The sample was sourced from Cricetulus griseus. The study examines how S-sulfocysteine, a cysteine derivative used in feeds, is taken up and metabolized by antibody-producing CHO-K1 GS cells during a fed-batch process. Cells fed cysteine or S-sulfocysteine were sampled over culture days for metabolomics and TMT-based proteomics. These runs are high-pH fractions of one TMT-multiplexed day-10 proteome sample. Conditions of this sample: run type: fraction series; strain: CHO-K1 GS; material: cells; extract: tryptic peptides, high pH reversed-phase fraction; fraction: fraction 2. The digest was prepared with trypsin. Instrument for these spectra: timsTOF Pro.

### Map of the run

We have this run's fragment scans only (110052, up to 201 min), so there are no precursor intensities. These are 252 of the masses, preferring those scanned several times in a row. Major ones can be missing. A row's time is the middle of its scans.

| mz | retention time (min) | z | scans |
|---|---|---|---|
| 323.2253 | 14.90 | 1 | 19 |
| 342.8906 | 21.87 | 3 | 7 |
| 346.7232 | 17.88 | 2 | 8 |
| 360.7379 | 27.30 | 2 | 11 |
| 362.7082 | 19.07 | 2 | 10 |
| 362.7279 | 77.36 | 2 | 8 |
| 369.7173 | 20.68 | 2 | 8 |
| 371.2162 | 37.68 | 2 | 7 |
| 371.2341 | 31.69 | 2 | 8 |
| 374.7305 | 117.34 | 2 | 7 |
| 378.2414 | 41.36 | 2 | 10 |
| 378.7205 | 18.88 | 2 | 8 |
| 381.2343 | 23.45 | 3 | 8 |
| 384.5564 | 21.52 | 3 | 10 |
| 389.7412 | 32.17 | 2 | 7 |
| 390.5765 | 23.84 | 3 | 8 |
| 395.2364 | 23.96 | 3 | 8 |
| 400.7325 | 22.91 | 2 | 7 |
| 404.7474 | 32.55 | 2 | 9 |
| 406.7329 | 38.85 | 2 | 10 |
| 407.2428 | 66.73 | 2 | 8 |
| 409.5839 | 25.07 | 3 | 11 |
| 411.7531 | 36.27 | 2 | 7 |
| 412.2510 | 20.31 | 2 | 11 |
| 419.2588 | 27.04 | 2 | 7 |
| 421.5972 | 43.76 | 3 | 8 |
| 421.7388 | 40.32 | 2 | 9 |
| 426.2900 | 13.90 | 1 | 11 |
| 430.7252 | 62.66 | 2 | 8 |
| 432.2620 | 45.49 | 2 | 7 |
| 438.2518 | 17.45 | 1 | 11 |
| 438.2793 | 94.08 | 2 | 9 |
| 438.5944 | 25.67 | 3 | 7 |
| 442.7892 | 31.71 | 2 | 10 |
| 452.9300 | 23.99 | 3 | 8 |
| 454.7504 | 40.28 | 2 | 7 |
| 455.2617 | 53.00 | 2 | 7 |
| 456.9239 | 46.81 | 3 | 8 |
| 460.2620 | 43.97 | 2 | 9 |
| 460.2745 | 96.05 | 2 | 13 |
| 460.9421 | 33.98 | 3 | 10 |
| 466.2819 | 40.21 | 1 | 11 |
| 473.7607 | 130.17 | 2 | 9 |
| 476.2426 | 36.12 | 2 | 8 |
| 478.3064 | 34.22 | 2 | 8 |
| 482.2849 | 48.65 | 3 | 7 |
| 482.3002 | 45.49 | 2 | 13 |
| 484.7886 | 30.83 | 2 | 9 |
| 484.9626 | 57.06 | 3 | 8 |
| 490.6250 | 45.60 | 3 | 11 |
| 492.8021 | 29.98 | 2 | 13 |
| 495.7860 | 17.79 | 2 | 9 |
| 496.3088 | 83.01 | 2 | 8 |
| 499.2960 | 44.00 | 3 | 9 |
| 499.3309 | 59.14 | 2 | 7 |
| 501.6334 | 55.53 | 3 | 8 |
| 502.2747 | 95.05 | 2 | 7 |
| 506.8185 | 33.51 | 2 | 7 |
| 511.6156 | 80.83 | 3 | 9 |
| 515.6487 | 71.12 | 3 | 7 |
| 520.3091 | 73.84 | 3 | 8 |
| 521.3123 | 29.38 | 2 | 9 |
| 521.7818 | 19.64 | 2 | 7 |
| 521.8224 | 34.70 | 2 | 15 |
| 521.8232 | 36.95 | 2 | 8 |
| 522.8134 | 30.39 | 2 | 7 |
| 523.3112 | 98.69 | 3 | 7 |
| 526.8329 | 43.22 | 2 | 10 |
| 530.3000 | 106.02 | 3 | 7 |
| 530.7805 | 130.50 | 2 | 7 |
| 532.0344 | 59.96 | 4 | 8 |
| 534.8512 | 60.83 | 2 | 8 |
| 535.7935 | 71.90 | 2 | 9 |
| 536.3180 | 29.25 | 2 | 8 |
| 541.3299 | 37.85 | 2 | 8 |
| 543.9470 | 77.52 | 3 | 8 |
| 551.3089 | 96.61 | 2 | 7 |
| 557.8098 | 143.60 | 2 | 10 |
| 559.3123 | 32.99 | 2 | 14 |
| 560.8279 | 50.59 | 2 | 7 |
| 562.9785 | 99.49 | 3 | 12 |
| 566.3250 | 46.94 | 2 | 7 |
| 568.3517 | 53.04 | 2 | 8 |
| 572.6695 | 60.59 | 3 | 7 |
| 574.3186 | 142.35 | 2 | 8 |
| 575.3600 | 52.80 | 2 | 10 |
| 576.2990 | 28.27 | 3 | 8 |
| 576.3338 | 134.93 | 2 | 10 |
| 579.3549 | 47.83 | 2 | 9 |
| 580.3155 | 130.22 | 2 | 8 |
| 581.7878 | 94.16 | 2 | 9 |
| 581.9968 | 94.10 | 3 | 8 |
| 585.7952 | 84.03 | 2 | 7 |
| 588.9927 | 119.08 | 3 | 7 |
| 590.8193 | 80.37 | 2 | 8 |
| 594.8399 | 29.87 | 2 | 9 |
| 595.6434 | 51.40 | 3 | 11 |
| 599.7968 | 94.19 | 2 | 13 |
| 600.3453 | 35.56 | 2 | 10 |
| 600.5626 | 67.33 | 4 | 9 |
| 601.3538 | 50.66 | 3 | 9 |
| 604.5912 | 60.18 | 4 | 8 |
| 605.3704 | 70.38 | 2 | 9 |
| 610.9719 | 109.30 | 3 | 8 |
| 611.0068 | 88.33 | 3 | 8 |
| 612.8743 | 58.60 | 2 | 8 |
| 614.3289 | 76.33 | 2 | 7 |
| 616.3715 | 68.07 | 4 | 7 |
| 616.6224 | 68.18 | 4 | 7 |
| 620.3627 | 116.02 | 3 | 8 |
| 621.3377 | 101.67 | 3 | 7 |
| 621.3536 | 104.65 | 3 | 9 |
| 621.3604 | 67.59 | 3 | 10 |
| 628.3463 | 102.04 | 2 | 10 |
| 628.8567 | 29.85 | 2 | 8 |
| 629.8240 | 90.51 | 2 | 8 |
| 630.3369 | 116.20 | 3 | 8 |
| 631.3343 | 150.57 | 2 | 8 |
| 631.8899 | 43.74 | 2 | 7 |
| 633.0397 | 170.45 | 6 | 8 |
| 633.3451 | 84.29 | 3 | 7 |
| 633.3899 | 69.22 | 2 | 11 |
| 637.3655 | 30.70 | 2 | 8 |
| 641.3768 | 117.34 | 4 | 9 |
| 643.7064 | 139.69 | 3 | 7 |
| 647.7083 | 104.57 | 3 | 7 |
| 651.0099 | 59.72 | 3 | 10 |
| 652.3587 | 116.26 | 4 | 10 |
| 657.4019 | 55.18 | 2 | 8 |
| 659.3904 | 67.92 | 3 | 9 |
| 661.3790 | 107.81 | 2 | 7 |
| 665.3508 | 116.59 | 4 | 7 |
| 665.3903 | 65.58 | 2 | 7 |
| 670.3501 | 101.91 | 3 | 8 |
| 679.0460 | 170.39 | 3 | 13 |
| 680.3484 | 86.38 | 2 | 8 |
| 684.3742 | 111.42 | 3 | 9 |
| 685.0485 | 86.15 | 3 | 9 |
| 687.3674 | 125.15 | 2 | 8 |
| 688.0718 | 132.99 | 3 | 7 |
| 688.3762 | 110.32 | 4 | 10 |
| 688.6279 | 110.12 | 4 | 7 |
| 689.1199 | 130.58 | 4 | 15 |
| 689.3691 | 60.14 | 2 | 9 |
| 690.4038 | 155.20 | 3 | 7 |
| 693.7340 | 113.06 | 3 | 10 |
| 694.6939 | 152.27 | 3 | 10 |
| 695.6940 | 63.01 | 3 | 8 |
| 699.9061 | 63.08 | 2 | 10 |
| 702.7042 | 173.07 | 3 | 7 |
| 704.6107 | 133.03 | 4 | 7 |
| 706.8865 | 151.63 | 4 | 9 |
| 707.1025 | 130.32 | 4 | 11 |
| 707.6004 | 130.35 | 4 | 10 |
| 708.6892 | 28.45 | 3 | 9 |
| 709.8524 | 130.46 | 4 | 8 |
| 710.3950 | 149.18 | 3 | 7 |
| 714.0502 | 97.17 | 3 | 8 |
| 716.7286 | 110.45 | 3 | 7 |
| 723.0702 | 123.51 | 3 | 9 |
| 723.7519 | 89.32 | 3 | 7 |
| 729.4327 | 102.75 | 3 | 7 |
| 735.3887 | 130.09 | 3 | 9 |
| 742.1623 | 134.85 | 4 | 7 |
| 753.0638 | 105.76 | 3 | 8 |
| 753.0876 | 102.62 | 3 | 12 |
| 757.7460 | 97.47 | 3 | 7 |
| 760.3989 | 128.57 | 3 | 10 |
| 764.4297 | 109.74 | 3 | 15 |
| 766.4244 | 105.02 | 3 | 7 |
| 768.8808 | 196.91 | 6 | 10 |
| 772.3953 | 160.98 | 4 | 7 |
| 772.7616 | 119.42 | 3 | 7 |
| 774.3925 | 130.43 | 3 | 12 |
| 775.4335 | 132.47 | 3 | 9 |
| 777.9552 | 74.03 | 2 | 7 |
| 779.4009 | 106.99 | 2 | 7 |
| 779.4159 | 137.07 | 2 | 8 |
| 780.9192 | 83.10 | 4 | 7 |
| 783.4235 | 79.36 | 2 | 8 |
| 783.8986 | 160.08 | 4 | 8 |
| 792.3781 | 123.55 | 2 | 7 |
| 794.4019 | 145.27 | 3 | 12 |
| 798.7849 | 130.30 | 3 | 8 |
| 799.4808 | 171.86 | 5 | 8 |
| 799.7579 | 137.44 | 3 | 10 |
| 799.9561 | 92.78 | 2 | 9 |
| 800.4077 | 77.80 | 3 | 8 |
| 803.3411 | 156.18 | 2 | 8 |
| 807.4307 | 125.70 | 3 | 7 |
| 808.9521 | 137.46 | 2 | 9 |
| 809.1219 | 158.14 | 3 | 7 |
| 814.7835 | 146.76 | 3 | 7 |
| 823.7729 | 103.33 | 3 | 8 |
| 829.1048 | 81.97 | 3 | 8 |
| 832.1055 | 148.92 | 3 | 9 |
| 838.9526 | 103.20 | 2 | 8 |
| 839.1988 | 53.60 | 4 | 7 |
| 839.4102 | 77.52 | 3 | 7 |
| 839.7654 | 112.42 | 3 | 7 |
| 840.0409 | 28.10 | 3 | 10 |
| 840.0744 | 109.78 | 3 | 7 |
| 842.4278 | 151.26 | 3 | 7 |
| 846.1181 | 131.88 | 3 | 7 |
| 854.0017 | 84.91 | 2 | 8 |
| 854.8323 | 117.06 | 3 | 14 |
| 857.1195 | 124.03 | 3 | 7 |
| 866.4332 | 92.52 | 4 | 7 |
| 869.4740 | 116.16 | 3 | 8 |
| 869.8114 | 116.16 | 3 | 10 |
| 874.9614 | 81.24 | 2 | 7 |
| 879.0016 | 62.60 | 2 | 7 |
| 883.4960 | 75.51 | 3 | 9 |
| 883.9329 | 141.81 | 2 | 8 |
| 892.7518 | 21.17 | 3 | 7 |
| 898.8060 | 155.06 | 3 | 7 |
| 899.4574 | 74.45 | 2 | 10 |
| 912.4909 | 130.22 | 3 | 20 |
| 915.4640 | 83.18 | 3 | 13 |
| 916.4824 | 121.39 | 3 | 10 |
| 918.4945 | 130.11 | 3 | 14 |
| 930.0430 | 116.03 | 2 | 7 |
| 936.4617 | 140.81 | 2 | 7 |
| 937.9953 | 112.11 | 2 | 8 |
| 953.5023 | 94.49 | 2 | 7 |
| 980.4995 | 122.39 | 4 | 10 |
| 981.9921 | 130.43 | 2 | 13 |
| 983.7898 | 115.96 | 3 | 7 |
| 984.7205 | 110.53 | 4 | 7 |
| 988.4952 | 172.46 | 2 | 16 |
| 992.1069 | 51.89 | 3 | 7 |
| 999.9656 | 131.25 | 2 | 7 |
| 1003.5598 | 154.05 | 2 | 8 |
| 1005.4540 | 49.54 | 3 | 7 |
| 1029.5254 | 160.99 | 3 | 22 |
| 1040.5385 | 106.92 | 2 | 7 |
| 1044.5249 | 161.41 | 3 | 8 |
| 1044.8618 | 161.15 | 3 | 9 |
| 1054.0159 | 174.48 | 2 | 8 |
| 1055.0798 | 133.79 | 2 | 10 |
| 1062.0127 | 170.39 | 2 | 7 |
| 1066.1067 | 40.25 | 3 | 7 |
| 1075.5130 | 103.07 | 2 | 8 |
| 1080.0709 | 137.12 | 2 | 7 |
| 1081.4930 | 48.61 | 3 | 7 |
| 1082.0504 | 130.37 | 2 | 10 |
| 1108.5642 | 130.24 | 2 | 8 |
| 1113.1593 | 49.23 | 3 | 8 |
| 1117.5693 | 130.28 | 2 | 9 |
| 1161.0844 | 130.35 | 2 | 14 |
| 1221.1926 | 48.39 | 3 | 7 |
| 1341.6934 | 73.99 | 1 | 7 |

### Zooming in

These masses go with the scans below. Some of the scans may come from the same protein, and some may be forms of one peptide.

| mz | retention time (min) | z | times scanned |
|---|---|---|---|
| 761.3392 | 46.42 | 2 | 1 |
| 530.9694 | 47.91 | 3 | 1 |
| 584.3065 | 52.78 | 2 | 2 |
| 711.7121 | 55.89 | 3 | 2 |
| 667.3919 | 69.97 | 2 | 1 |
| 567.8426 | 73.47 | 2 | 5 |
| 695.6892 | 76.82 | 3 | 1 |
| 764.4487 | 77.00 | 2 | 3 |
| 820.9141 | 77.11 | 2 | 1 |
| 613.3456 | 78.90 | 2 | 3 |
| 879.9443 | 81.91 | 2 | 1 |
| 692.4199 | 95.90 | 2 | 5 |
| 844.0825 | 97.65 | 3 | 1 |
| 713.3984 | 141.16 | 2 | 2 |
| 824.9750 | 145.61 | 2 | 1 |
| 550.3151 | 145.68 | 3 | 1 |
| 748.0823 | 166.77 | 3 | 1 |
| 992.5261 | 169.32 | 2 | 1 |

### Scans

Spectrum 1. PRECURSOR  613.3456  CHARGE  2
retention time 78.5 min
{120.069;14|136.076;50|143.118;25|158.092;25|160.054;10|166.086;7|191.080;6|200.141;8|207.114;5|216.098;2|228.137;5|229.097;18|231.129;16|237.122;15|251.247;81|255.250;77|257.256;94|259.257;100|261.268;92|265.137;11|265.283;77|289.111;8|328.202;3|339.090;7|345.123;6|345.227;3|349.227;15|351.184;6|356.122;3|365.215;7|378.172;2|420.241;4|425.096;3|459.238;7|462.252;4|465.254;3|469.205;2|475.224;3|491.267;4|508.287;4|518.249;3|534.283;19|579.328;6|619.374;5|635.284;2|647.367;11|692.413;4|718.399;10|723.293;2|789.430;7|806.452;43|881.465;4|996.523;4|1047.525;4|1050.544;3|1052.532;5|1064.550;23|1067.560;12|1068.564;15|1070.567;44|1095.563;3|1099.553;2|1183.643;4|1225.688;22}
Suggested sequence: [TMTpro]-DNIAYGLR [high]
Source protein: Antigen peptide transporter 2 (I79_013187, G3HQT1)
Labelled peaks:
{120.069;14 unknown|136.076;50 Y immonium|143.118;25 unknown|158.092;25 y1-NH3|160.054;10 unknown|166.086;7 unknown|191.080;6 unknown|200.141;8 unknown|207.114;5 unknown|216.098;2 unknown|228.137;5 unknown|229.097;18 unknown|231.129;16 unknown|237.122;15 unknown|251.247;81 unknown|255.250;77 unknown|257.256;94 unknown|259.257;100 unknown|261.268;92 unknown|265.137;11 unknown|265.283;77 unknown|289.111;8 unknown|328.202;3 y3-NH3|339.090;7 unknown|345.123;6 unknown|345.227;3 y3|349.227;15 unknown|351.184;6 unknown|356.122;3 unknown|365.215;7 unknown|378.172;2 unknown|420.241;4 b1|425.096;3 unknown|459.238;7 unknown|462.252;4 unknown|465.254;3 unknown|469.205;2 unknown|475.224;3 unknown|491.267;4 y4-NH3|508.287;4 y4|518.249;3 unknown|534.283;19 b2|579.328;6 y5|619.374;5 a3|635.284;2 unknown|647.367;11 b3|692.413;4 y6|718.399;10 b4|723.293;2 unknown|789.430;7 y7-NH3|806.452;43 y7|881.465;4 b5|996.523;4 unknown|1047.525;4 unknown|1050.544;3 unknown|1052.532;5 unknown|1064.550;23 unknown|1067.560;12 unknown|1068.564;15 unknown|1070.567;44 unknown|1095.563;3 unknown|1099.553;2 unknown|1183.643;4 unknown|1225.688;22 precursor}

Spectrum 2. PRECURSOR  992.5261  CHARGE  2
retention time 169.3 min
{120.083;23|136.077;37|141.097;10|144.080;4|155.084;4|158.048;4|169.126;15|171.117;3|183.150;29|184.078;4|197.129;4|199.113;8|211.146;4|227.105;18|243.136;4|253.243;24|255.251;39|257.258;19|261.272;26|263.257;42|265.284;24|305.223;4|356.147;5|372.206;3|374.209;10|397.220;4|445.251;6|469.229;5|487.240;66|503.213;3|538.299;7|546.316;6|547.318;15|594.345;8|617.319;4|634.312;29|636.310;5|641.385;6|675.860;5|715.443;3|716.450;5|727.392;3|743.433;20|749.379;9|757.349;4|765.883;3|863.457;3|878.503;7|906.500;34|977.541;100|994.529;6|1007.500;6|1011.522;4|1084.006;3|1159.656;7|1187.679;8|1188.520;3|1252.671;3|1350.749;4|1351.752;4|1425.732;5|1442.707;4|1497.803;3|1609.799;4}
Suggested sequence: [TMTpro]-QNPVYAPLYFPEEL [high]
Source protein: Heme oxygenase (Hmox1, G3IAI6)
Labelled peaks:
{120.083;23 F immonium|136.077;37 Y immonium|141.097;10 unknown|144.080;4 unknown|155.084;4 unknown|158.048;4 unknown|169.126;15 unknown|171.117;3 unknown|183.150;29 PL-CO internal|184.078;4 unknown|197.129;4 PV internal|199.113;8 unknown|211.146;4 PL internal|227.105;18 PE internal|243.136;4 y2-H2O|253.243;24 unknown|255.251;39 unknown|257.258;19 unknown|261.272;26 unknown|263.257;42 unknown|265.284;24 unknown|305.223;4 unknown|356.147;5 PEE internal|372.206;3 unknown|374.209;10 PLY internal|397.220;4 unknown|445.251;6 unknown|469.229;5 y4-H2O|487.240;66 y4|503.213;3 FPEE internal|538.299;7 unknown|546.316;6 unknown|547.318;15 b2|594.345;8 unknown|617.319;4 unknown|634.312;29 y5|636.310;5 unknown|641.385;6 unknown|675.860;5 unknown|715.443;3 a4|716.450;5 unknown|727.392;3 unknown|743.433;20 b4|749.379;9 unknown|757.349;4 unknown|765.883;3 unknown|863.457;3 unknown|878.503;7 a5|906.500;34 b5|977.541;100 b6|994.529;6 unknown|1007.500;6 y8|1011.522;4 unknown|1084.006;3 unknown|1159.656;7 unknown|1187.679;8 b8|1188.520;3 unknown|1252.671;3 unknown|1350.749;4 b9|1351.752;4 b9 isotope|1425.732;5 unknown|1442.707;4 unknown|1497.803;3 b10|1609.799;4 unknown}

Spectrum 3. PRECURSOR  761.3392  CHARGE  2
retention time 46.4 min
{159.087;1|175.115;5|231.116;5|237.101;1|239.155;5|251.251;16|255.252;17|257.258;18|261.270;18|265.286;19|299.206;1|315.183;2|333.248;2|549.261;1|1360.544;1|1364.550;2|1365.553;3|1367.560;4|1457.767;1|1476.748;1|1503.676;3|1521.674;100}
Suggested sequence: [TMTpro]-C[Carbamidomethyl]FSC[Carbamidomethyl]NSASER [low]
Source protein: Ras GTPase-activating protein nGAP-like protein (H671_5g15045, A0A061HYI1), if the peptide is right
Labelled peaks:
{159.087;1 unknown|175.115;5 unknown|231.116;5 unknown|237.101;1 unknown|239.155;5 unknown|251.251;16 unknown|255.252;17 unknown|257.258;18 unknown|261.270;18 unknown|265.286;19 unknown|299.206;1 unknown|315.183;2 unknown|333.248;2 unknown|549.261;1 y5|1360.544;1 unknown|1364.550;2 unknown|1365.553;3 unknown|1367.560;4 unknown|1457.767;1 unknown|1476.748;1 unknown|1503.676;3 unknown|1521.674;100 precursor}

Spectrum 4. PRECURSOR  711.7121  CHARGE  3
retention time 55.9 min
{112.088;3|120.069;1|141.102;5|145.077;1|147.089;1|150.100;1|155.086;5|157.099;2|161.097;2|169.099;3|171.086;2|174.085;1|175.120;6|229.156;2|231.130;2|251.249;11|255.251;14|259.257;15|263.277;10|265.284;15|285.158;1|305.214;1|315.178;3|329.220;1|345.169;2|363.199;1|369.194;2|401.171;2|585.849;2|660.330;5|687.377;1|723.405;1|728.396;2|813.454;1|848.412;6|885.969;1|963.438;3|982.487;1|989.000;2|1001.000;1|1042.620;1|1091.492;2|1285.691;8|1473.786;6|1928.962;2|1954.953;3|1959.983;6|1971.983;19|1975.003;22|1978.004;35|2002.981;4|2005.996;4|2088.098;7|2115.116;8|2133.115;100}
Suggested sequence: [TMTpro]-QRPGSLVQDSTPAETSR [fairly high]
Source protein: Heme oxygenase (Hmox1, G3IAI6)
Labelled peaks:
{112.088;3 R-NH3 immonium|120.069;1 unknown|141.102;5 unknown|145.077;1 unknown|147.089;1 unknown|150.100;1 unknown|155.086;5 unknown|157.099;2 unknown|161.097;2 unknown|169.099;3 unknown|171.086;2 unknown|174.085;1 unknown|175.120;6 y1|229.156;2 unknown|231.130;2 unknown|251.249;11 unknown|255.251;14 unknown|259.257;15 unknown|263.277;10 unknown|265.284;15 unknown|285.158;1 unknown|305.214;1 intact tag|315.178;3 unknown|329.220;1 unknown|345.169;2 unknown|363.199;1 y3|369.194;2 unknown|401.171;2 unknown|585.849;2 b8++|660.330;5 y6|687.377;1 unknown|723.405;1 unknown|728.396;2 b11-H2O++|813.454;1 b5-NH3|848.412;6 y8|885.969;1 b14++|963.438;3 y9|982.487;1 unknown|989.000;2 unknown|1001.000;1 unknown|1042.620;1 unknown|1091.492;2 y10|1285.691;8 unknown|1473.786;6 b11|1928.962;2 unknown|1954.953;3 unknown|1959.983;6 unknown|1971.983;19 unknown|1975.003;22 unknown|1978.004;35 unknown|2002.981;4 unknown|2005.996;4 unknown|2088.098;7 unknown|2115.116;8 unknown|2133.115;100 precursor}

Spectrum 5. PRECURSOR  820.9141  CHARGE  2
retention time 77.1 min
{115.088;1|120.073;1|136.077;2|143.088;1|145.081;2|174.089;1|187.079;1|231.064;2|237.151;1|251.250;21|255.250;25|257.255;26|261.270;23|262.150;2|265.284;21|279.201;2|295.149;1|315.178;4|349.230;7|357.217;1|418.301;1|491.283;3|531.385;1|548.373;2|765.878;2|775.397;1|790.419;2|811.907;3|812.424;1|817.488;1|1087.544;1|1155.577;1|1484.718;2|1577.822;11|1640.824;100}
Suggested sequence: [TMTpro]-ILTC[Carbamidomethyl]NGSVDDSR [fairly high]
Source protein: Muskelin isoform X4 (Mkln1, A0A9J7J8R3)
Labelled peaks:
{115.088;1 unknown|120.073;1 unknown|136.077;2 unknown|143.088;1 unknown|145.081;2 unknown|174.089;1 unknown|187.079;1 unknown|231.064;2 unknown|237.151;1 unknown|251.250;21 unknown|255.250;25 unknown|257.255;26 unknown|261.270;23 unknown|262.150;2 y2|265.284;21 unknown|279.201;2 unknown|295.149;1 unknown|315.178;4 unknown|349.230;7 unknown|357.217;1 unknown|418.301;1 b1|491.283;3 unknown|531.385;1 b2|548.373;2 unknown|765.878;2 unknown|775.397;1 unknown|790.419;2 unknown|811.907;3 precursor-H2O++|812.424;1 unknown|817.488;1 unknown|1087.544;1 unknown|1155.577;1 unknown|1484.718;2 unknown|1577.822;11 unknown|1640.824;100 precursor}

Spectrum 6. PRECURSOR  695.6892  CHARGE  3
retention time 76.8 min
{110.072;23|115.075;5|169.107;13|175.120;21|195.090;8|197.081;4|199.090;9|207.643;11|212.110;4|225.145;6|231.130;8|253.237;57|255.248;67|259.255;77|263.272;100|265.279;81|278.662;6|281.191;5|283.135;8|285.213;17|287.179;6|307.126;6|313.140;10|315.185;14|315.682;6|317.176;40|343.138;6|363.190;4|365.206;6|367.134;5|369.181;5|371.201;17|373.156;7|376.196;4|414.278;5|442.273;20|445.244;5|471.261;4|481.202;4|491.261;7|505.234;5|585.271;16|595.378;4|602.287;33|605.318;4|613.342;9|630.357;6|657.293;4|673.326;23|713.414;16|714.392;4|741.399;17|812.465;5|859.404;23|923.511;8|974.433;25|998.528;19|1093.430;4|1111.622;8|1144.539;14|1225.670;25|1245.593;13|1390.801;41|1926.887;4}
Suggested sequence: [TMTpro]-HNGQVTGIDWAPESNR [high]
Source protein: Actin-related protein 2/3 complex subunit 1B (H671_4g11473, A0A061I6N9)
Labelled peaks:
{110.072;23 H immonium|115.075;5 unknown|169.107;13 unknown|175.120;21 y1|195.090;8 unknown|197.081;4 unknown|199.090;9 unknown|207.643;11 unknown|212.110;4 unknown|225.145;6 unknown|231.130;8 unknown|253.237;57 unknown|255.248;67 unknown|259.255;77 unknown|263.272;100 unknown|265.279;81 unknown|278.662;6 b2++|281.191;5 unknown|283.135;8 unknown|285.213;17 unknown|287.179;6 unknown|307.126;6 unknown|313.140;10 unknown|315.185;14 unknown|315.682;6 unknown|317.176;40 unknown|343.138;6 unknown|363.190;4 unknown|365.206;6 unknown|367.134;5 unknown|369.181;5 unknown|371.201;17 b4++|373.156;7 unknown|376.196;4 y3|414.278;5 a1|442.273;20 b1|445.244;5 unknown|471.261;4 b6++|481.202;4 unknown|491.261;7 b7-NH3++|505.234;5 y4|585.271;16 y5-NH3|595.378;4 unknown|602.287;33 y5|605.318;4 b9-NH3++|613.342;9 b3|630.357;6 unknown|657.293;4 unknown|673.326;23 y6|713.414;16 unknown|714.392;4 unknown|741.399;17 b4|812.465;5 unknown|859.404;23 y7|923.511;8 b6-H2O|974.433;25 y8|998.528;19 b7|1093.430;4 unknown|1111.622;8 b8|1144.539;14 y10|1225.670;25 unknown|1245.593;13 y11|1390.801;41 unknown|1926.887;4 unknown}

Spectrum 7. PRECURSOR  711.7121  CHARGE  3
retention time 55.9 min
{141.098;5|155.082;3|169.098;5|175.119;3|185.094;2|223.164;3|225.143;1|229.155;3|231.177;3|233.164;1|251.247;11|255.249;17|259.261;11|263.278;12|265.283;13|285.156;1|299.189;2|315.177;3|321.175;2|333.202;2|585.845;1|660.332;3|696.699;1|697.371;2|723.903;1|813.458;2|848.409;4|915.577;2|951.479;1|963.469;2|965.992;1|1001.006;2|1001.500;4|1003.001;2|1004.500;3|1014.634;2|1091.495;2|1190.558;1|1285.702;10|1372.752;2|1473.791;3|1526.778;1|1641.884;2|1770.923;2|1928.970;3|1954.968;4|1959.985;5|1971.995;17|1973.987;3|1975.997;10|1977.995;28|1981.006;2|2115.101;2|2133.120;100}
Same precursor as scan 4 and at about the same time. Shared peaks include that scan's b8++, b11, y1, y6, y8 and y10.
Suggested sequence: [TMTpro]-QRPGSLVQDSTPAETSR [fairly high]
Source protein: Heme oxygenase (Hmox1, G3IAI6)
Labelled peaks:
{141.098;5 unknown|155.082;3 unknown|169.098;5 unknown|175.119;3 y1|185.094;2 unknown|223.164;3 unknown|225.143;1 unknown|229.155;3 unknown|231.177;3 unknown|233.164;1 unknown|251.247;11 unknown|255.249;17 unknown|259.261;11 unknown|263.278;12 unknown|265.283;13 unknown|285.156;1 unknown|299.189;2 unknown|315.177;3 unknown|321.175;2 unknown|333.202;2 unknown|585.845;1 b8++|660.332;3 y6|696.699;1 unknown|697.371;2 unknown|723.903;1 unknown|813.458;2 b5-NH3|848.409;4 y8|915.577;2 unknown|951.479;1 unknown|963.469;2 unknown|965.992;1 unknown|1001.006;2 unknown|1001.500;4 unknown|1003.001;2 unknown|1004.500;3 unknown|1014.634;2 unknown|1091.495;2 y10|1190.558;1 y11|1285.702;10 b9|1372.752;2 b10|1473.791;3 b11|1526.778;1 unknown|1641.884;2 b13|1770.923;2 b14|1928.970;3 unknown|1954.968;4 unknown|1959.985;5 unknown|1971.995;17 unknown|1973.987;3 unknown|1975.997;10 unknown|1977.995;28 unknown|1981.006;2 unknown|2115.101;2 unknown|2133.120;100 precursor}

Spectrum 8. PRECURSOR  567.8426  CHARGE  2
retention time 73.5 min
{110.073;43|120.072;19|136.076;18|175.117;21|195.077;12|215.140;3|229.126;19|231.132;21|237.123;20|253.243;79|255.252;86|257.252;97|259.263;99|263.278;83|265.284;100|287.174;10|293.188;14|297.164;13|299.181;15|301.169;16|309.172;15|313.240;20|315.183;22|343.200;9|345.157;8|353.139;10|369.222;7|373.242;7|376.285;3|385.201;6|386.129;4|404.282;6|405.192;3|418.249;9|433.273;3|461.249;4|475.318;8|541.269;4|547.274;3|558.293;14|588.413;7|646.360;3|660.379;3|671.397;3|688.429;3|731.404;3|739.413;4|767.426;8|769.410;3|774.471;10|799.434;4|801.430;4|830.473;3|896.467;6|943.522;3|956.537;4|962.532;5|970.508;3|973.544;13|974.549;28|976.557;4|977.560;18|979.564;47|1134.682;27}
Suggested sequence: [TMTpro]-VALEGVSR [fairly high]
Source protein: E3 ubiquitin-protein ligase TRIM32 (LOC100750407, A0A061IJ51)
Labelled peaks:
{110.073;43 unknown|120.072;19 unknown|136.076;18 unknown|175.117;21 y1|195.077;12 unknown|215.140;3 unknown|229.126;19 unknown|231.132;21 unknown|237.123;20 unknown|253.243;79 unknown|255.252;86 unknown|257.252;97 unknown|259.263;99 unknown|263.278;83 unknown|265.284;100 unknown|287.174;10 unknown|293.188;14 unknown|297.164;13 unknown|299.181;15 unknown|301.169;16 unknown|309.172;15 unknown|313.240;20 unknown|315.183;22 unknown|343.200;9 unknown|345.157;8 unknown|353.139;10 unknown|369.222;7 unknown|373.242;7 unknown|376.285;3 a1|385.201;6 unknown|386.129;4 unknown|404.282;6 b1|405.192;3 unknown|418.249;9 y4|433.273;3 unknown|461.249;4 unknown|475.318;8 b2|541.269;4 unknown|547.274;3 y5|558.293;14 unknown|588.413;7 b3|646.360;3 unknown|660.379;3 y6|671.397;3 unknown|688.429;3 unknown|731.404;3 y7|739.413;4 unknown|767.426;8 unknown|769.410;3 unknown|774.471;10 b5|799.434;4 unknown|801.430;4 unknown|830.473;3 unknown|896.467;6 unknown|943.522;3 unknown|956.537;4 unknown|962.532;5 unknown|970.508;3 unknown|973.544;13 unknown|974.549;28 unknown|976.557;4 unknown|977.560;18 unknown|979.564;47 unknown|1134.682;27 precursor}

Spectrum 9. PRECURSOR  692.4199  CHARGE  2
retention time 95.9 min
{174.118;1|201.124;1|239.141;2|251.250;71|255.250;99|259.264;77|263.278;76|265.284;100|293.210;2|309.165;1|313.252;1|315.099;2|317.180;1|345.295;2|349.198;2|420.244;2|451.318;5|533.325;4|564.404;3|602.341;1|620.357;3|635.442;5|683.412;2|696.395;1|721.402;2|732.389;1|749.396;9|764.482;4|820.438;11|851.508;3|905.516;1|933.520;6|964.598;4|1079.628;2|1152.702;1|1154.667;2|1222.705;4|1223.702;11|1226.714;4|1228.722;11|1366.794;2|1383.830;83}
Suggested sequence: [TMTpro]-DLSEALK[TMTpro] [fairly high]
Source protein: Heme oxygenase (Hmox1, G3IAI6)
Labelled peaks:
{174.118;1 unknown|201.124;1 unknown|239.141;2 unknown|251.250;71 unknown|255.250;99 unknown|259.264;77 unknown|263.278;76 unknown|265.284;100 unknown|293.210;2 unknown|309.165;1 unknown|313.252;1 unknown|315.099;2 unknown|317.180;1 unknown|345.295;2 unknown|349.198;2 unknown|420.244;2 b1|451.318;5 y1|533.325;4 b2|564.404;3 y2|602.341;1 b3-H2O|620.357;3 b3|635.442;5 y3|683.412;2 precursor-H2O++|696.395;1 unknown|721.402;2 a4|732.389;1 unknown|749.396;9 b4|764.482;4 y4|820.438;11 b5|851.508;3 y5|905.516;1 unknown|933.520;6 b6|964.598;4 y6|1079.628;2 unknown|1152.702;1 unknown|1154.667;2 unknown|1222.705;4 unknown|1223.702;11 unknown|1226.714;4 unknown|1228.722;11 unknown|1366.794;2 unknown|1383.830;83 precursor}

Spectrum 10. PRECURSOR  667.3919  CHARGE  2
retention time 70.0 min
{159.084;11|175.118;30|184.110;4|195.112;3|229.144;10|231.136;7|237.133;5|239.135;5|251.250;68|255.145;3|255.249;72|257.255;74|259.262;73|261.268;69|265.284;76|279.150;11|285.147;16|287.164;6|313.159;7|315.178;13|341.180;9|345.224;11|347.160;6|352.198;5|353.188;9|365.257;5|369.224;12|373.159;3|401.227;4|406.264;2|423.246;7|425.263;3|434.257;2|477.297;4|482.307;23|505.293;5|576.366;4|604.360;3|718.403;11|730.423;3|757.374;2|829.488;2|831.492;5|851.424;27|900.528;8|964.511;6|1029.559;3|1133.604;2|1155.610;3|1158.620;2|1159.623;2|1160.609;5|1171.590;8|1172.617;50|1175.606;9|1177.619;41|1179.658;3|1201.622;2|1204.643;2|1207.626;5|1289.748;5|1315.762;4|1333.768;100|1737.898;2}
Suggested sequence: [TMTpro]-EAVGGLQTVR [fairly high]
Source protein: Antigen peptide transporter 2 (I79_013187, G3HQT1)
Labelled peaks:
{159.084;11 unknown|175.118;30 y1|184.110;4 unknown|195.112;3 unknown|229.144;10 unknown|231.136;7 unknown|237.133;5 unknown|239.135;5 unknown|251.250;68 unknown|255.145;3 unknown|255.249;72 unknown|257.255;74 unknown|259.262;73 unknown|261.268;69 unknown|265.284;76 unknown|279.150;11 unknown|285.147;16 unknown|287.164;6 unknown|313.159;7 unknown|315.178;13 unknown|341.180;9 unknown|345.224;11 unknown|347.160;6 unknown|352.198;5 unknown|353.188;9 unknown|365.257;5 unknown|369.224;12 unknown|373.159;3 unknown|401.227;4 unknown|406.264;2 a1|423.246;7 unknown|425.263;3 unknown|434.257;2 b1|477.297;4 a2|482.307;23 unknown|505.293;5 b2|576.366;4 a3|604.360;3 b3|718.403;11 b5|730.423;3 y7|757.374;2 unknown|829.488;2 y8|831.492;5 b6|851.424;27 unknown|900.528;8 y9|964.511;6 unknown|1029.559;3 unknown|1133.604;2 unknown|1155.610;3 unknown|1158.620;2 unknown|1159.623;2 unknown|1160.609;5 unknown|1171.590;8 unknown|1172.617;50 unknown|1175.606;9 unknown|1177.619;41 unknown|1179.658;3 unknown|1201.622;2 unknown|1204.643;2 unknown|1207.626;5 unknown|1289.748;5 unknown|1315.762;4 unknown|1333.768;100 precursor|1737.898;2 unknown}
Probable co-eluting peptide: [TMTpro]-TAVC[Carbamidomethyl]DIPPR/2 at m/z 666.86, with y3 369.224, y4 482.307, b5 851.424, b6 964.511, b8 1158.620

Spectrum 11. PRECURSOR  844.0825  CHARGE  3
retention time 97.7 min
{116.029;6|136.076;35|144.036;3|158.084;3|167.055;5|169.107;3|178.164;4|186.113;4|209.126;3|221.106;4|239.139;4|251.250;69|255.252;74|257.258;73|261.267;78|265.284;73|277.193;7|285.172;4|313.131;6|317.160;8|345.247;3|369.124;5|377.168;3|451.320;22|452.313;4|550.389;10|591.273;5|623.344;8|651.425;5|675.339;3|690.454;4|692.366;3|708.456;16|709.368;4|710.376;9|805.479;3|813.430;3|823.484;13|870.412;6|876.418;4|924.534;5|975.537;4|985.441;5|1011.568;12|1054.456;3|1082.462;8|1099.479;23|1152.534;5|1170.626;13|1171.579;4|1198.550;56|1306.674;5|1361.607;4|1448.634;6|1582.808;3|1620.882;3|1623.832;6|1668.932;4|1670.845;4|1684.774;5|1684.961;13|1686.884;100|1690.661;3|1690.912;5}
Suggested sequence: [TMTpro]-FGNSC[Carbamidomethyl]DNVYSASTDGTVK[TMTpro] [high]
Source protein: WD repeat-containing protein 89 (Wdr89, A0A9J7G1K7)
Labelled peaks:
{116.029;6 unknown|136.076;35 Y immonium|144.036;3 unknown|158.084;3 unknown|167.055;5 unknown|169.107;3 unknown|178.164;4 unknown|186.113;4 unknown|209.126;3 unknown|221.106;4 unknown|239.139;4 unknown|251.250;69 unknown|255.252;74 unknown|257.258;73 unknown|261.267;78 unknown|265.284;73 unknown|277.193;7 unknown|285.172;4 unknown|313.131;6 unknown|317.160;8 unknown|345.247;3 unknown|369.124;5 unknown|377.168;3 unknown|451.320;22 y1|452.313;4 unknown|550.389;10 y2|591.273;5 unknown|623.344;8 b3|651.425;5 y3|675.339;3 unknown|690.454;4 y4-H2O|692.366;3 b4-H2O|708.456;16 y4|709.368;4 unknown|710.376;9 b4|805.479;3 y5-H2O|813.430;3 unknown|823.484;13 y5|870.412;6 b5|876.418;4 unknown|924.534;5 y6|975.537;4 unknown|985.441;5 b6|1011.568;12 y7|1054.456;3 unknown|1082.462;8 b7-NH3|1099.479;23 b7|1152.534;5 unknown|1170.626;13 unknown|1171.579;4 unknown|1198.550;56 b8|1306.674;5 unknown|1361.607;4 b9|1448.634;6 b10|1582.808;3 unknown|1620.882;3 unknown|1623.832;6 unknown|1668.932;4 unknown|1670.845;4 unknown|1684.774;5 unknown|1684.961;13 unknown|1686.884;100 unknown|1690.661;3 unknown|1690.912;5 unknown}

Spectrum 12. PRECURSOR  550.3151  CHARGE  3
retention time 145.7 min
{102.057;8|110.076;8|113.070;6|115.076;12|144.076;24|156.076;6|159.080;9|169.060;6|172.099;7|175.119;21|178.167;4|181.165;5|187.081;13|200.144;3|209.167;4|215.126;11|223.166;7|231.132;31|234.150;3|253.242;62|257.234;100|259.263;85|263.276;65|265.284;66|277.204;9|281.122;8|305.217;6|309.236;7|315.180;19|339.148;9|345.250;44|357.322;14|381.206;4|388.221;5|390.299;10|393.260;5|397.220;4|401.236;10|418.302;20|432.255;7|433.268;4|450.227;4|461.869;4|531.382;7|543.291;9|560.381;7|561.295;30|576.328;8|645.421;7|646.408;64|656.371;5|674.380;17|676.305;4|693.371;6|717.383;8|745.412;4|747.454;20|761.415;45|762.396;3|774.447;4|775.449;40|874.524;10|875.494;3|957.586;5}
Suggested sequence: [TMTpro]-LLDELSLEGVTR [fairly high]
Source protein: NAD-dependent protein deacetylase (Sirt2, A0A8C2MXH6)
Labelled peaks:
{102.057;8 unknown|110.076;8 unknown|113.070;6 unknown|115.076;12 unknown|144.076;24 unknown|156.076;6 unknown|159.080;9 unknown|169.060;6 unknown|172.099;7 unknown|175.119;21 y1|178.167;4 unknown|181.165;5 unknown|187.081;13 unknown|200.144;3 unknown|209.167;4 unknown|215.126;11 unknown|223.166;7 unknown|231.132;31 unknown|234.150;3 unknown|253.242;62 unknown|257.234;100 unknown|259.263;85 unknown|263.276;65 unknown|265.284;66 unknown|277.204;9 unknown|281.122;8 unknown|305.217;6 unknown|309.236;7 unknown|315.180;19 unknown|339.148;9 unknown|345.250;44 unknown|357.322;14 unknown|381.206;4 y7++|388.221;5 unknown|390.299;10 a1|393.260;5 unknown|397.220;4 unknown|401.236;10 unknown|418.302;20 b1|432.255;7 y4|433.268;4 unknown|450.227;4 unknown|461.869;4 unknown|531.382;7 b2|543.291;9 y5-H2O|560.381;7 unknown|561.295;30 y5|576.328;8 unknown|645.421;7 unknown|646.408;64 b3|656.371;5 y6-H2O|674.380;17 y6|676.305;4 unknown|693.371;6 unknown|717.383;8 unknown|745.412;4 unknown|747.454;20 a4|761.415;45 y7|762.396;3 unknown|774.447;4 unknown|775.449;40 b4|874.524;10 unknown|875.494;3 unknown|957.586;5 unknown}

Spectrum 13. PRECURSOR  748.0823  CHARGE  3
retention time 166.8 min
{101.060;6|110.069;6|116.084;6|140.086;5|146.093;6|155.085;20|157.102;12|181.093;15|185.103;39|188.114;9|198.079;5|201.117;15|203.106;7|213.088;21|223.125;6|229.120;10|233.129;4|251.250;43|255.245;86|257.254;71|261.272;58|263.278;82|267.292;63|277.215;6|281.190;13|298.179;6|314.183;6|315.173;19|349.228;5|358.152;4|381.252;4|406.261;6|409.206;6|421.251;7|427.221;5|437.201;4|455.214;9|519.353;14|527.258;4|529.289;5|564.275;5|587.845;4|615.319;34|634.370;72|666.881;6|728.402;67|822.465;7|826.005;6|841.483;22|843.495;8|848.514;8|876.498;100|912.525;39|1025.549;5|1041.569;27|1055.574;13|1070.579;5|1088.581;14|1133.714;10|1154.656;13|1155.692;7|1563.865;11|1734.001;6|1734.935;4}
Suggested sequence: [TMTpro]-TIDIEPDIEALLSQQPR [high]
Source protein: Glutathione peroxidase (Gpx1, A0A9J7CH67)
Labelled peaks:
{101.060;6 unknown|110.069;6 unknown|116.084;6 unknown|140.086;5 unknown|146.093;6 unknown|155.085;20 unknown|157.102;12 unknown|181.093;15 unknown|185.103;39 unknown|188.114;9 unknown|198.079;5 unknown|201.117;15 unknown|203.106;7 unknown|213.088;21 unknown|223.125;6 unknown|229.120;10 unknown|233.129;4 unknown|251.250;43 unknown|255.245;86 unknown|257.254;71 unknown|261.272;58 unknown|263.278;82 unknown|267.292;63 unknown|277.215;6 unknown|281.190;13 unknown|298.179;6 unknown|314.183;6 unknown|315.173;19 unknown|349.228;5 unknown|358.152;4 unknown|381.252;4 unknown|406.261;6 b1|409.206;6 unknown|421.251;7 y7++|427.221;5 unknown|437.201;4 unknown|455.214;9 DIEP internal|519.353;14 b2|527.258;4 unknown|529.289;5 unknown|564.275;5 unknown|587.845;4 unknown|615.319;34 y5|634.370;72 b3|666.881;6 unknown|728.402;67 y6|822.465;7 unknown|826.005;6 unknown|841.483;22 y7|843.495;8 unknown|848.514;8 unknown|876.498;100 b5|912.525;39 y8|1025.549;5 unknown|1041.569;27 y9|1055.574;13 unknown|1070.579;5 b7-H2O|1088.581;14 b7|1133.714;10 unknown|1154.656;13 y10|1155.692;7 unknown|1563.865;11 unknown|1734.001;6 unknown|1734.935;4 unknown}

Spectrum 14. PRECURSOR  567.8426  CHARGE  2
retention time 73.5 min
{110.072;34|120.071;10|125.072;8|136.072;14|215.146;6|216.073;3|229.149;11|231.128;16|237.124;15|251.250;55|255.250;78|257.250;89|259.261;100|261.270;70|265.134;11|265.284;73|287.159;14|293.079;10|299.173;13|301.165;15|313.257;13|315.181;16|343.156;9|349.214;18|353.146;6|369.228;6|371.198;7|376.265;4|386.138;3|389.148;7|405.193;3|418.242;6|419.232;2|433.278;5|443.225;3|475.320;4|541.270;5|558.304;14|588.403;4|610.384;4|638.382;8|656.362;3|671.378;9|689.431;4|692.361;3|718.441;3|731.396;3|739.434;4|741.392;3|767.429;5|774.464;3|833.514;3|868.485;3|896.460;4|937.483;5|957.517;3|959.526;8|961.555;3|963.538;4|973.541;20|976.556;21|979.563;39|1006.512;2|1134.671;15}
The same precursor as scan 8 and at about the same time. Recurring here: scan 8's b2, b3, b5, y4 and y7.
Suggested sequence: [TMTpro]-VALEGVSR [fairly high]
Source protein: E3 ubiquitin-protein ligase TRIM32 (LOC100750407, A0A061IJ51)
Labelled peaks:
{110.072;34 unknown|120.071;10 unknown|125.072;8 unknown|136.072;14 unknown|215.146;6 unknown|216.073;3 unknown|229.149;11 unknown|231.128;16 unknown|237.124;15 unknown|251.250;55 unknown|255.250;78 unknown|257.250;89 unknown|259.261;100 unknown|261.270;70 unknown|265.134;11 unknown|265.284;73 unknown|287.159;14 unknown|293.079;10 unknown|299.173;13 unknown|301.165;15 unknown|313.257;13 unknown|315.181;16 unknown|343.156;9 unknown|349.214;18 unknown|353.146;6 unknown|369.228;6 unknown|371.198;7 unknown|376.265;4 unknown|386.138;3 unknown|389.148;7 unknown|405.193;3 unknown|418.242;6 y4|419.232;2 unknown|433.278;5 unknown|443.225;3 unknown|475.320;4 b2|541.270;5 unknown|558.304;14 unknown|588.403;4 b3|610.384;4 unknown|638.382;8 unknown|656.362;3 unknown|671.378;9 unknown|689.431;4 unknown|692.361;3 unknown|718.441;3 unknown|731.396;3 y7|739.434;4 unknown|741.392;3 unknown|767.429;5 unknown|774.464;3 b5|833.514;3 unknown|868.485;3 unknown|896.460;4 unknown|937.483;5 unknown|957.517;3 unknown|959.526;8 unknown|961.555;3 unknown|963.538;4 unknown|973.541;20 unknown|976.556;21 unknown|979.563;39 unknown|1006.512;2 unknown|1134.671;15 precursor}
Probable co-eluting peptide: [TMTpro]-LGYEEHIPGQTR/3 at m/z 568.64, with b3 638.382, y6 671.378, b4 767.429, y8 937.483

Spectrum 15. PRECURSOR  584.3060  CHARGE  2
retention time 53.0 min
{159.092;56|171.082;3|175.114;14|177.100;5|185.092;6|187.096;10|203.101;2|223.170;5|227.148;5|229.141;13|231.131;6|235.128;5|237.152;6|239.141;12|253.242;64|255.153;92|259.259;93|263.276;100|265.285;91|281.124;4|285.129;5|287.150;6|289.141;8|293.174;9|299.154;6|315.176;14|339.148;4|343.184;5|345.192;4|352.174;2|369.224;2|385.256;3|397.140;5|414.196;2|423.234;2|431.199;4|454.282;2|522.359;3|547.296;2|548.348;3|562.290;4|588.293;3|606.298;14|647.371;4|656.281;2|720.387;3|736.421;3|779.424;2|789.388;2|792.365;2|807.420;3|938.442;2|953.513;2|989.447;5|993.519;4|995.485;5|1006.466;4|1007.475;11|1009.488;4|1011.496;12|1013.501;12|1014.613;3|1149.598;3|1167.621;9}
Suggested sequence: [TMTpro]-AADTGSWR [fairly high]
Source protein: GDP-Man:Man(3)GlcNAc(2)-PP-Dol alpha-1,2-mannosyltransferase (Alg11, G3HHJ1)
Labelled peaks:
{159.092;56 W immonium|171.082;3 unknown|175.114;14 unknown|177.100;5 unknown|185.092;6 unknown|187.096;10 unknown|203.101;2 unknown|223.170;5 unknown|227.148;5 unknown|229.141;13 unknown|231.131;6 unknown|235.128;5 unknown|237.152;6 unknown|239.141;12 unknown|253.242;64 unknown|255.153;92 unknown|259.259;93 unknown|263.276;100 unknown|265.285;91 unknown|281.124;4 unknown|285.129;5 unknown|287.150;6 unknown|289.141;8 unknown|293.174;9 unknown|299.154;6 unknown|315.176;14 unknown|339.148;4 unknown|343.184;5 unknown|345.192;4 unknown|352.174;2 unknown|369.224;2 unknown|385.256;3 unknown|397.140;5 unknown|414.196;2 unknown|423.234;2 unknown|431.199;4 y3-NH3|454.282;2 unknown|522.359;3 unknown|547.296;2 unknown|548.348;3 unknown|562.290;4 unknown|588.293;3 y5-H2O|606.298;14 y5|647.371;4 unknown|656.281;2 unknown|720.387;3 b5|736.421;3 unknown|779.424;2 a6|789.388;2 unknown|792.365;2 y7|807.420;3 b6|938.442;2 unknown|953.513;2 unknown|989.447;5 unknown|993.519;4 unknown|995.485;5 unknown|1006.466;4 unknown|1007.475;11 unknown|1009.488;4 unknown|1011.496;12 unknown|1013.501;12 unknown|1014.613;3 unknown|1149.598;3 unknown|1167.621;9 unknown}

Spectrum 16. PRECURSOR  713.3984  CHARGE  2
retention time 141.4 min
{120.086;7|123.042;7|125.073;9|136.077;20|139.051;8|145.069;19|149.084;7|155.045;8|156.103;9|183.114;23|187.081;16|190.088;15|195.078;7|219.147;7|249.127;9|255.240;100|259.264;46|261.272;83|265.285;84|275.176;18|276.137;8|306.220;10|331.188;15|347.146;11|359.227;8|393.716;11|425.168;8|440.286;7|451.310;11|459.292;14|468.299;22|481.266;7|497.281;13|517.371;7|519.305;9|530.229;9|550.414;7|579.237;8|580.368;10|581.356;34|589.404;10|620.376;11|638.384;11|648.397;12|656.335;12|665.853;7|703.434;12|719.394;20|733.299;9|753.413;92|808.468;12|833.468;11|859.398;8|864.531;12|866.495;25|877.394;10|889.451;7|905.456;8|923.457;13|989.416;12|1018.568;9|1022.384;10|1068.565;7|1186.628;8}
Suggested sequence: [TMTpro]-YLGDLSGGQVL [high]
Source protein: Heme oxygenase (Hmox1, G3IAI6)
Labelled peaks:
{120.086;7 unknown|123.042;7 unknown|125.073;9 unknown|136.077;20 Y immonium|139.051;8 unknown|145.069;19 unknown|149.084;7 unknown|155.045;8 unknown|156.103;9 unknown|183.114;23 unknown|187.081;16 unknown|190.088;15 unknown|195.078;7 unknown|219.147;7 unknown|249.127;9 unknown|255.240;100 unknown|259.264;46 unknown|261.272;83 unknown|265.285;84 unknown|275.176;18 unknown|276.137;8 unknown|306.220;10 unknown|331.188;15 unknown|347.146;11 unknown|359.227;8 y3|393.716;11 unknown|425.168;8 unknown|440.286;7 a1|451.310;11 unknown|459.292;14 unknown|468.299;22 unknown|481.266;7 unknown|497.281;13 unknown|517.371;7 unknown|519.305;9 unknown|530.229;9 unknown|550.414;7 unknown|579.237;8 unknown|580.368;10 unknown|581.356;34 b2|589.404;10 unknown|620.376;11 b3-H2O|638.384;11 b3|648.397;12 unknown|656.335;12 unknown|665.853;7 unknown|703.434;12 unknown|719.394;20 unknown|733.299;9 unknown|753.413;92 b4|808.468;12 unknown|833.468;11 unknown|859.398;8 unknown|864.531;12 unknown|866.495;25 b5|877.394;10 unknown|889.451;7 unknown|905.456;8 unknown|923.457;13 unknown|989.416;12 unknown|1018.568;9 unknown|1022.384;10 unknown|1068.565;7 unknown|1186.628;8 unknown}

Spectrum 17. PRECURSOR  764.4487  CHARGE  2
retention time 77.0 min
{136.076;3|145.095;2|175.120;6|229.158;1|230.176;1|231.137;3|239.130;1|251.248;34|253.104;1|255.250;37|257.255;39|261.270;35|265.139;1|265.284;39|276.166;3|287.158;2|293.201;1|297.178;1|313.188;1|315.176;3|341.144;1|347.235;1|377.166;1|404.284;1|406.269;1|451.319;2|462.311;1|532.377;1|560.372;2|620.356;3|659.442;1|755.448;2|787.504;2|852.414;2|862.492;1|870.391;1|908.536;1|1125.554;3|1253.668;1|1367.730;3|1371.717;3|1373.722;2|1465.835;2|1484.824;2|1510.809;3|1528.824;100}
Suggested sequence: [TMTpro]-TVDIESQK[TMTpro] [fairly high]
Source protein: WD repeat-containing protein 73 (H671_3g8648, A0A061IG03)
Labelled peaks:
{136.076;3 unknown|145.095;2 unknown|175.120;6 unknown|229.158;1 unknown|230.176;1 unknown|231.137;3 unknown|239.130;1 unknown|251.248;34 unknown|253.104;1 unknown|255.250;37 unknown|257.255;39 unknown|261.270;35 unknown|265.139;1 unknown|265.284;39 unknown|276.166;3 unknown|287.158;2 unknown|293.201;1 unknown|297.178;1 unknown|313.188;1 unknown|315.176;3 unknown|341.144;1 unknown|347.235;1 unknown|377.166;1 unknown|404.284;1 unknown|406.269;1 unknown|451.319;2 y1|462.311;1 unknown|532.377;1 unknown|560.372;2 unknown|620.356;3 b3|659.442;1 unknown|755.448;2 precursor-H2O++|787.504;2 unknown|852.414;2 unknown|862.492;1 unknown|870.391;1 unknown|908.536;1 y5|1125.554;3 unknown|1253.668;1 unknown|1367.730;3 unknown|1371.717;3 unknown|1373.722;2 unknown|1465.835;2 unknown|1484.824;2 unknown|1510.809;3 unknown|1528.824;100 unknown}
Probable co-eluting peptide: [TMTpro]-VGVVQYSTDTR/2 at m/z 764.91, with y1 175.120, y2 276.166, b3 560.372, b4 659.442, b5 787.504, y7 870.391, y10 1125.554, b9 1253.668

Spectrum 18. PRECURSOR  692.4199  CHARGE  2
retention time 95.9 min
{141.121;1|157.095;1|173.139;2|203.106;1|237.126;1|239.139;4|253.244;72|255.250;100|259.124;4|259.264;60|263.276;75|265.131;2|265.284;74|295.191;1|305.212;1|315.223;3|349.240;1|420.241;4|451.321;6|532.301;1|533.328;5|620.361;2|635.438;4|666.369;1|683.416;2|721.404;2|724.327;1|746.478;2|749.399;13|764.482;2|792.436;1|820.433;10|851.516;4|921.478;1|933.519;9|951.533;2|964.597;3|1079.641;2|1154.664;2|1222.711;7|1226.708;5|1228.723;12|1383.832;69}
Same precursor as scan 9 and at about the same time. Recurring here: that scan's b4, b5, b6, y1, y3, y4, y5 and y6.
Suggested sequence: [TMTpro]-DLSEALK[TMTpro] [fairly high]
Source protein: Heme oxygenase (Hmox1, G3IAI6)
Labelled peaks:
{141.121;1 unknown|157.095;1 unknown|173.139;2 unknown|203.106;1 unknown|237.126;1 unknown|239.139;4 unknown|253.244;72 unknown|255.250;100 unknown|259.124;4 unknown|259.264;60 unknown|263.276;75 unknown|265.131;2 unknown|265.284;74 unknown|295.191;1 unknown|305.212;1 intact tag|315.223;3 unknown|349.240;1 unknown|420.241;4 b1|451.321;6 y1|532.301;1 unknown|533.328;5 b2|620.361;2 b3|635.438;4 y3|666.369;1 unknown|683.416;2 precursor-H2O++|721.404;2 a4|724.327;1 unknown|746.478;2 y4-H2O|749.399;13 b4|764.482;2 y4|792.436;1 a5|820.433;10 b5|851.516;4 y5|921.478;1 unknown|933.519;9 b6|951.533;2 unknown|964.597;3 y6|1079.641;2 unknown|1154.664;2 unknown|1222.711;7 unknown|1226.708;5 unknown|1228.723;12 unknown|1383.832;69 precursor}

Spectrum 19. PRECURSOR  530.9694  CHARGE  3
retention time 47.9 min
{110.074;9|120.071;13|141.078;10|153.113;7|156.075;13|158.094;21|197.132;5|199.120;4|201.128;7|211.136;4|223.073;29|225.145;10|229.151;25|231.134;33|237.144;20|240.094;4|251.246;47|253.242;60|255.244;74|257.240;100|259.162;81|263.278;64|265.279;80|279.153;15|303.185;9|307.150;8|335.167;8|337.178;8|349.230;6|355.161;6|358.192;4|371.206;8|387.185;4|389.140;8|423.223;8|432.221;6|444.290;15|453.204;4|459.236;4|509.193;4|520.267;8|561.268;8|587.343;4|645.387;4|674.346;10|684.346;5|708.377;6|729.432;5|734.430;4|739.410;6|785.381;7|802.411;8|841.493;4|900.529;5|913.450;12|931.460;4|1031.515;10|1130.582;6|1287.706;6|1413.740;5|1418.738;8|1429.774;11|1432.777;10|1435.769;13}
Suggested sequence: [TMTpro]-RVTQQLEQER [fairly high]
Source protein: Charged multivesicular body protein 6 isoform X2 (Chmp6, A0A8C2N1A5)
Labelled peaks:
{110.074;9 unknown|120.071;13 unknown|141.078;10 unknown|153.113;7 unknown|156.075;13 unknown|158.094;21 y1-NH3|197.132;5 unknown|199.120;4 unknown|201.128;7 unknown|211.136;4 unknown|223.073;29 unknown|225.145;10 unknown|229.151;25 unknown|231.134;33 unknown|237.144;20 unknown|240.094;4 unknown|251.246;47 unknown|253.242;60 unknown|255.244;74 unknown|257.240;100 unknown|259.162;81 unknown|263.278;64 unknown|265.279;80 unknown|279.153;15 unknown|303.185;9 unknown|307.150;8 unknown|335.167;8 unknown|337.178;8 unknown|349.230;6 unknown|355.161;6 unknown|358.192;4 unknown|371.206;8 unknown|387.185;4 unknown|389.140;8 unknown|423.223;8 unknown|432.221;6 y3|444.290;15 unknown|453.204;4 unknown|459.236;4 unknown|509.193;4 unknown|520.267;8 unknown|561.268;8 y4|587.343;4 unknown|645.387;4 unknown|674.346;10 y5|684.346;5 unknown|708.377;6 unknown|729.432;5 unknown|734.430;4 unknown|739.410;6 unknown|785.381;7 y6-NH3|802.411;8 y6|841.493;4 unknown|900.529;5 b5-NH3|913.450;12 y7-NH3|931.460;4 unknown|1031.515;10 y8|1130.582;6 y9|1287.706;6 unknown|1413.740;5 unknown|1418.738;8 unknown|1429.774;11 unknown|1432.777;10 unknown|1435.769;13 unknown}

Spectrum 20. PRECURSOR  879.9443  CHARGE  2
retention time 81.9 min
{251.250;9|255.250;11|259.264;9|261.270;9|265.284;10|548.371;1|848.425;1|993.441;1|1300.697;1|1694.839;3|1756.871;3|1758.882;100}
Suggested sequence: [Acetyl]-MERPPQPDSMPK[TMTpro] [fairly high]
Source protein: Heme oxygenase (Hmox1, G3IAI6)
Labelled peaks:
{251.250;9 unknown|255.250;11 unknown|259.264;9 unknown|261.270;9 unknown|265.284;10 unknown|548.371;1 y2|848.425;1 unknown|993.441;1 b8|1300.697;1 y9|1694.839;3 unknown|1756.871;3 unknown|1758.882;100 precursor}

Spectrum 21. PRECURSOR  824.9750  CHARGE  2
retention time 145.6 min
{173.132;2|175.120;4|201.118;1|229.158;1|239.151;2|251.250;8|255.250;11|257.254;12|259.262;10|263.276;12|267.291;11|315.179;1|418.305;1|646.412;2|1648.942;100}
Same neutral mass as scan 12, in a different charge state and at about the same time. The peaks in common include scan 12's b1, b3 and y1.
Suggested sequence: [TMTpro]-LLDELSLEGVTR [fairly high]
Source protein: NAD-dependent protein deacetylase (Sirt2, A0A8C2MXH6)
Labelled peaks:
{173.132;2 unknown|175.120;4 y1|201.118;1 unknown|229.158;1 unknown|239.151;2 unknown|251.250;8 unknown|255.250;11 unknown|257.254;12 unknown|259.262;10 unknown|263.276;12 unknown|267.291;11 unknown|315.179;1 unknown|418.305;1 b1|646.412;2 b3|1648.942;100 precursor}

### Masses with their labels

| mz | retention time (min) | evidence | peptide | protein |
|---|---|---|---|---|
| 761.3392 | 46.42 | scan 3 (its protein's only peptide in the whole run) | [TMTpro]-C[Carbamidomethyl]FSC[Carbamidomethyl]NSASER (uncertain) | Ras GTPase-activating protein nGAP-like protein (A0A061HYI1), if the peptide is right (rests on one peptide) |
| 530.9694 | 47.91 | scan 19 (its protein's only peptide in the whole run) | [TMTpro]-RVTQQLEQER | Chmp6 (rests on one peptide) |
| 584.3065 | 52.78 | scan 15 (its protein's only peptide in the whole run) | [TMTpro]-AADTGSWR | Alg11 (rests on one peptide) |
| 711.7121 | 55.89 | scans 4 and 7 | [TMTpro]-QRPGSLVQDSTPAETSR | Hmox1 |
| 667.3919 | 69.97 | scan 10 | [TMTpro]-EAVGGLQTVR | Antigen peptide transporter 2 (G3HQT1) |
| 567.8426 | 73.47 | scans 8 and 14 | [TMTpro]-VALEGVSR | E3 ubiquitin-protein ligase TRIM32 (A0A061IJ51) |
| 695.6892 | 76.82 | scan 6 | [TMTpro]-HNGQVTGIDWAPESNR | Actin-related protein 2/3 complex subunit 1B (A0A061I6N9) |
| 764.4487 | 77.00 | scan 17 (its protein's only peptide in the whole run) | [TMTpro]-TVDIESQK[TMTpro] | WD repeat-containing protein 73 (A0A061IG03) (rests on one peptide) |
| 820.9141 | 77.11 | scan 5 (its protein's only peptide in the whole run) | [TMTpro]-ILTC[Carbamidomethyl]NGSVDDSR | Mkln1 (rests on one peptide) |
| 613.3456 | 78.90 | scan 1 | [TMTpro]-DNIAYGLR | Antigen peptide transporter 2 (G3HQT1) |
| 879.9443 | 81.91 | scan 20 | [Acetyl]-MERPPQPDSMPK[TMTpro] | Hmox1 |
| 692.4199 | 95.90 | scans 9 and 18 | [TMTpro]-DLSEALK[TMTpro] | Hmox1 |
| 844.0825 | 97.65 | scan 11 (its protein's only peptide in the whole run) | [TMTpro]-FGNSC[Carbamidomethyl]DNVYSASTDGTVK[TMTpro] | Wdr89 (rests on one peptide) |
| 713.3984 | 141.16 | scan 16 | [TMTpro]-YLGDLSGGQVL | Hmox1 |
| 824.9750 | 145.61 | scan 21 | [TMTpro]-LLDELSLEGVTR | Sirt2 |
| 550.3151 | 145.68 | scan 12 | [TMTpro]-LLDELSLEGVTR | Sirt2 |
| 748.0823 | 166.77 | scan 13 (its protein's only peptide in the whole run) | [TMTpro]-TIDIEPDIEALLSQQPR | Gpx1 (rests on one peptide) |
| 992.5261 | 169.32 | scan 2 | [TMTpro]-QNPVYAPLYFPEEL | Hmox1 |

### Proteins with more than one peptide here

- Scans 1 and 10: 2 peptides of Antigen peptide transporter 2 (I79_013187, G3HQT1). These scans cover residues 334-343 and 562-569 of its 703 residues.
- Scans 2, 4, 7, 9, 16, 18 and 20: 5 peptides of Heme oxygenase (Hmox1, G3IAI6). These scans cover residues 1-19, 71-84, 138-148 and 239-255 of its 290 residues.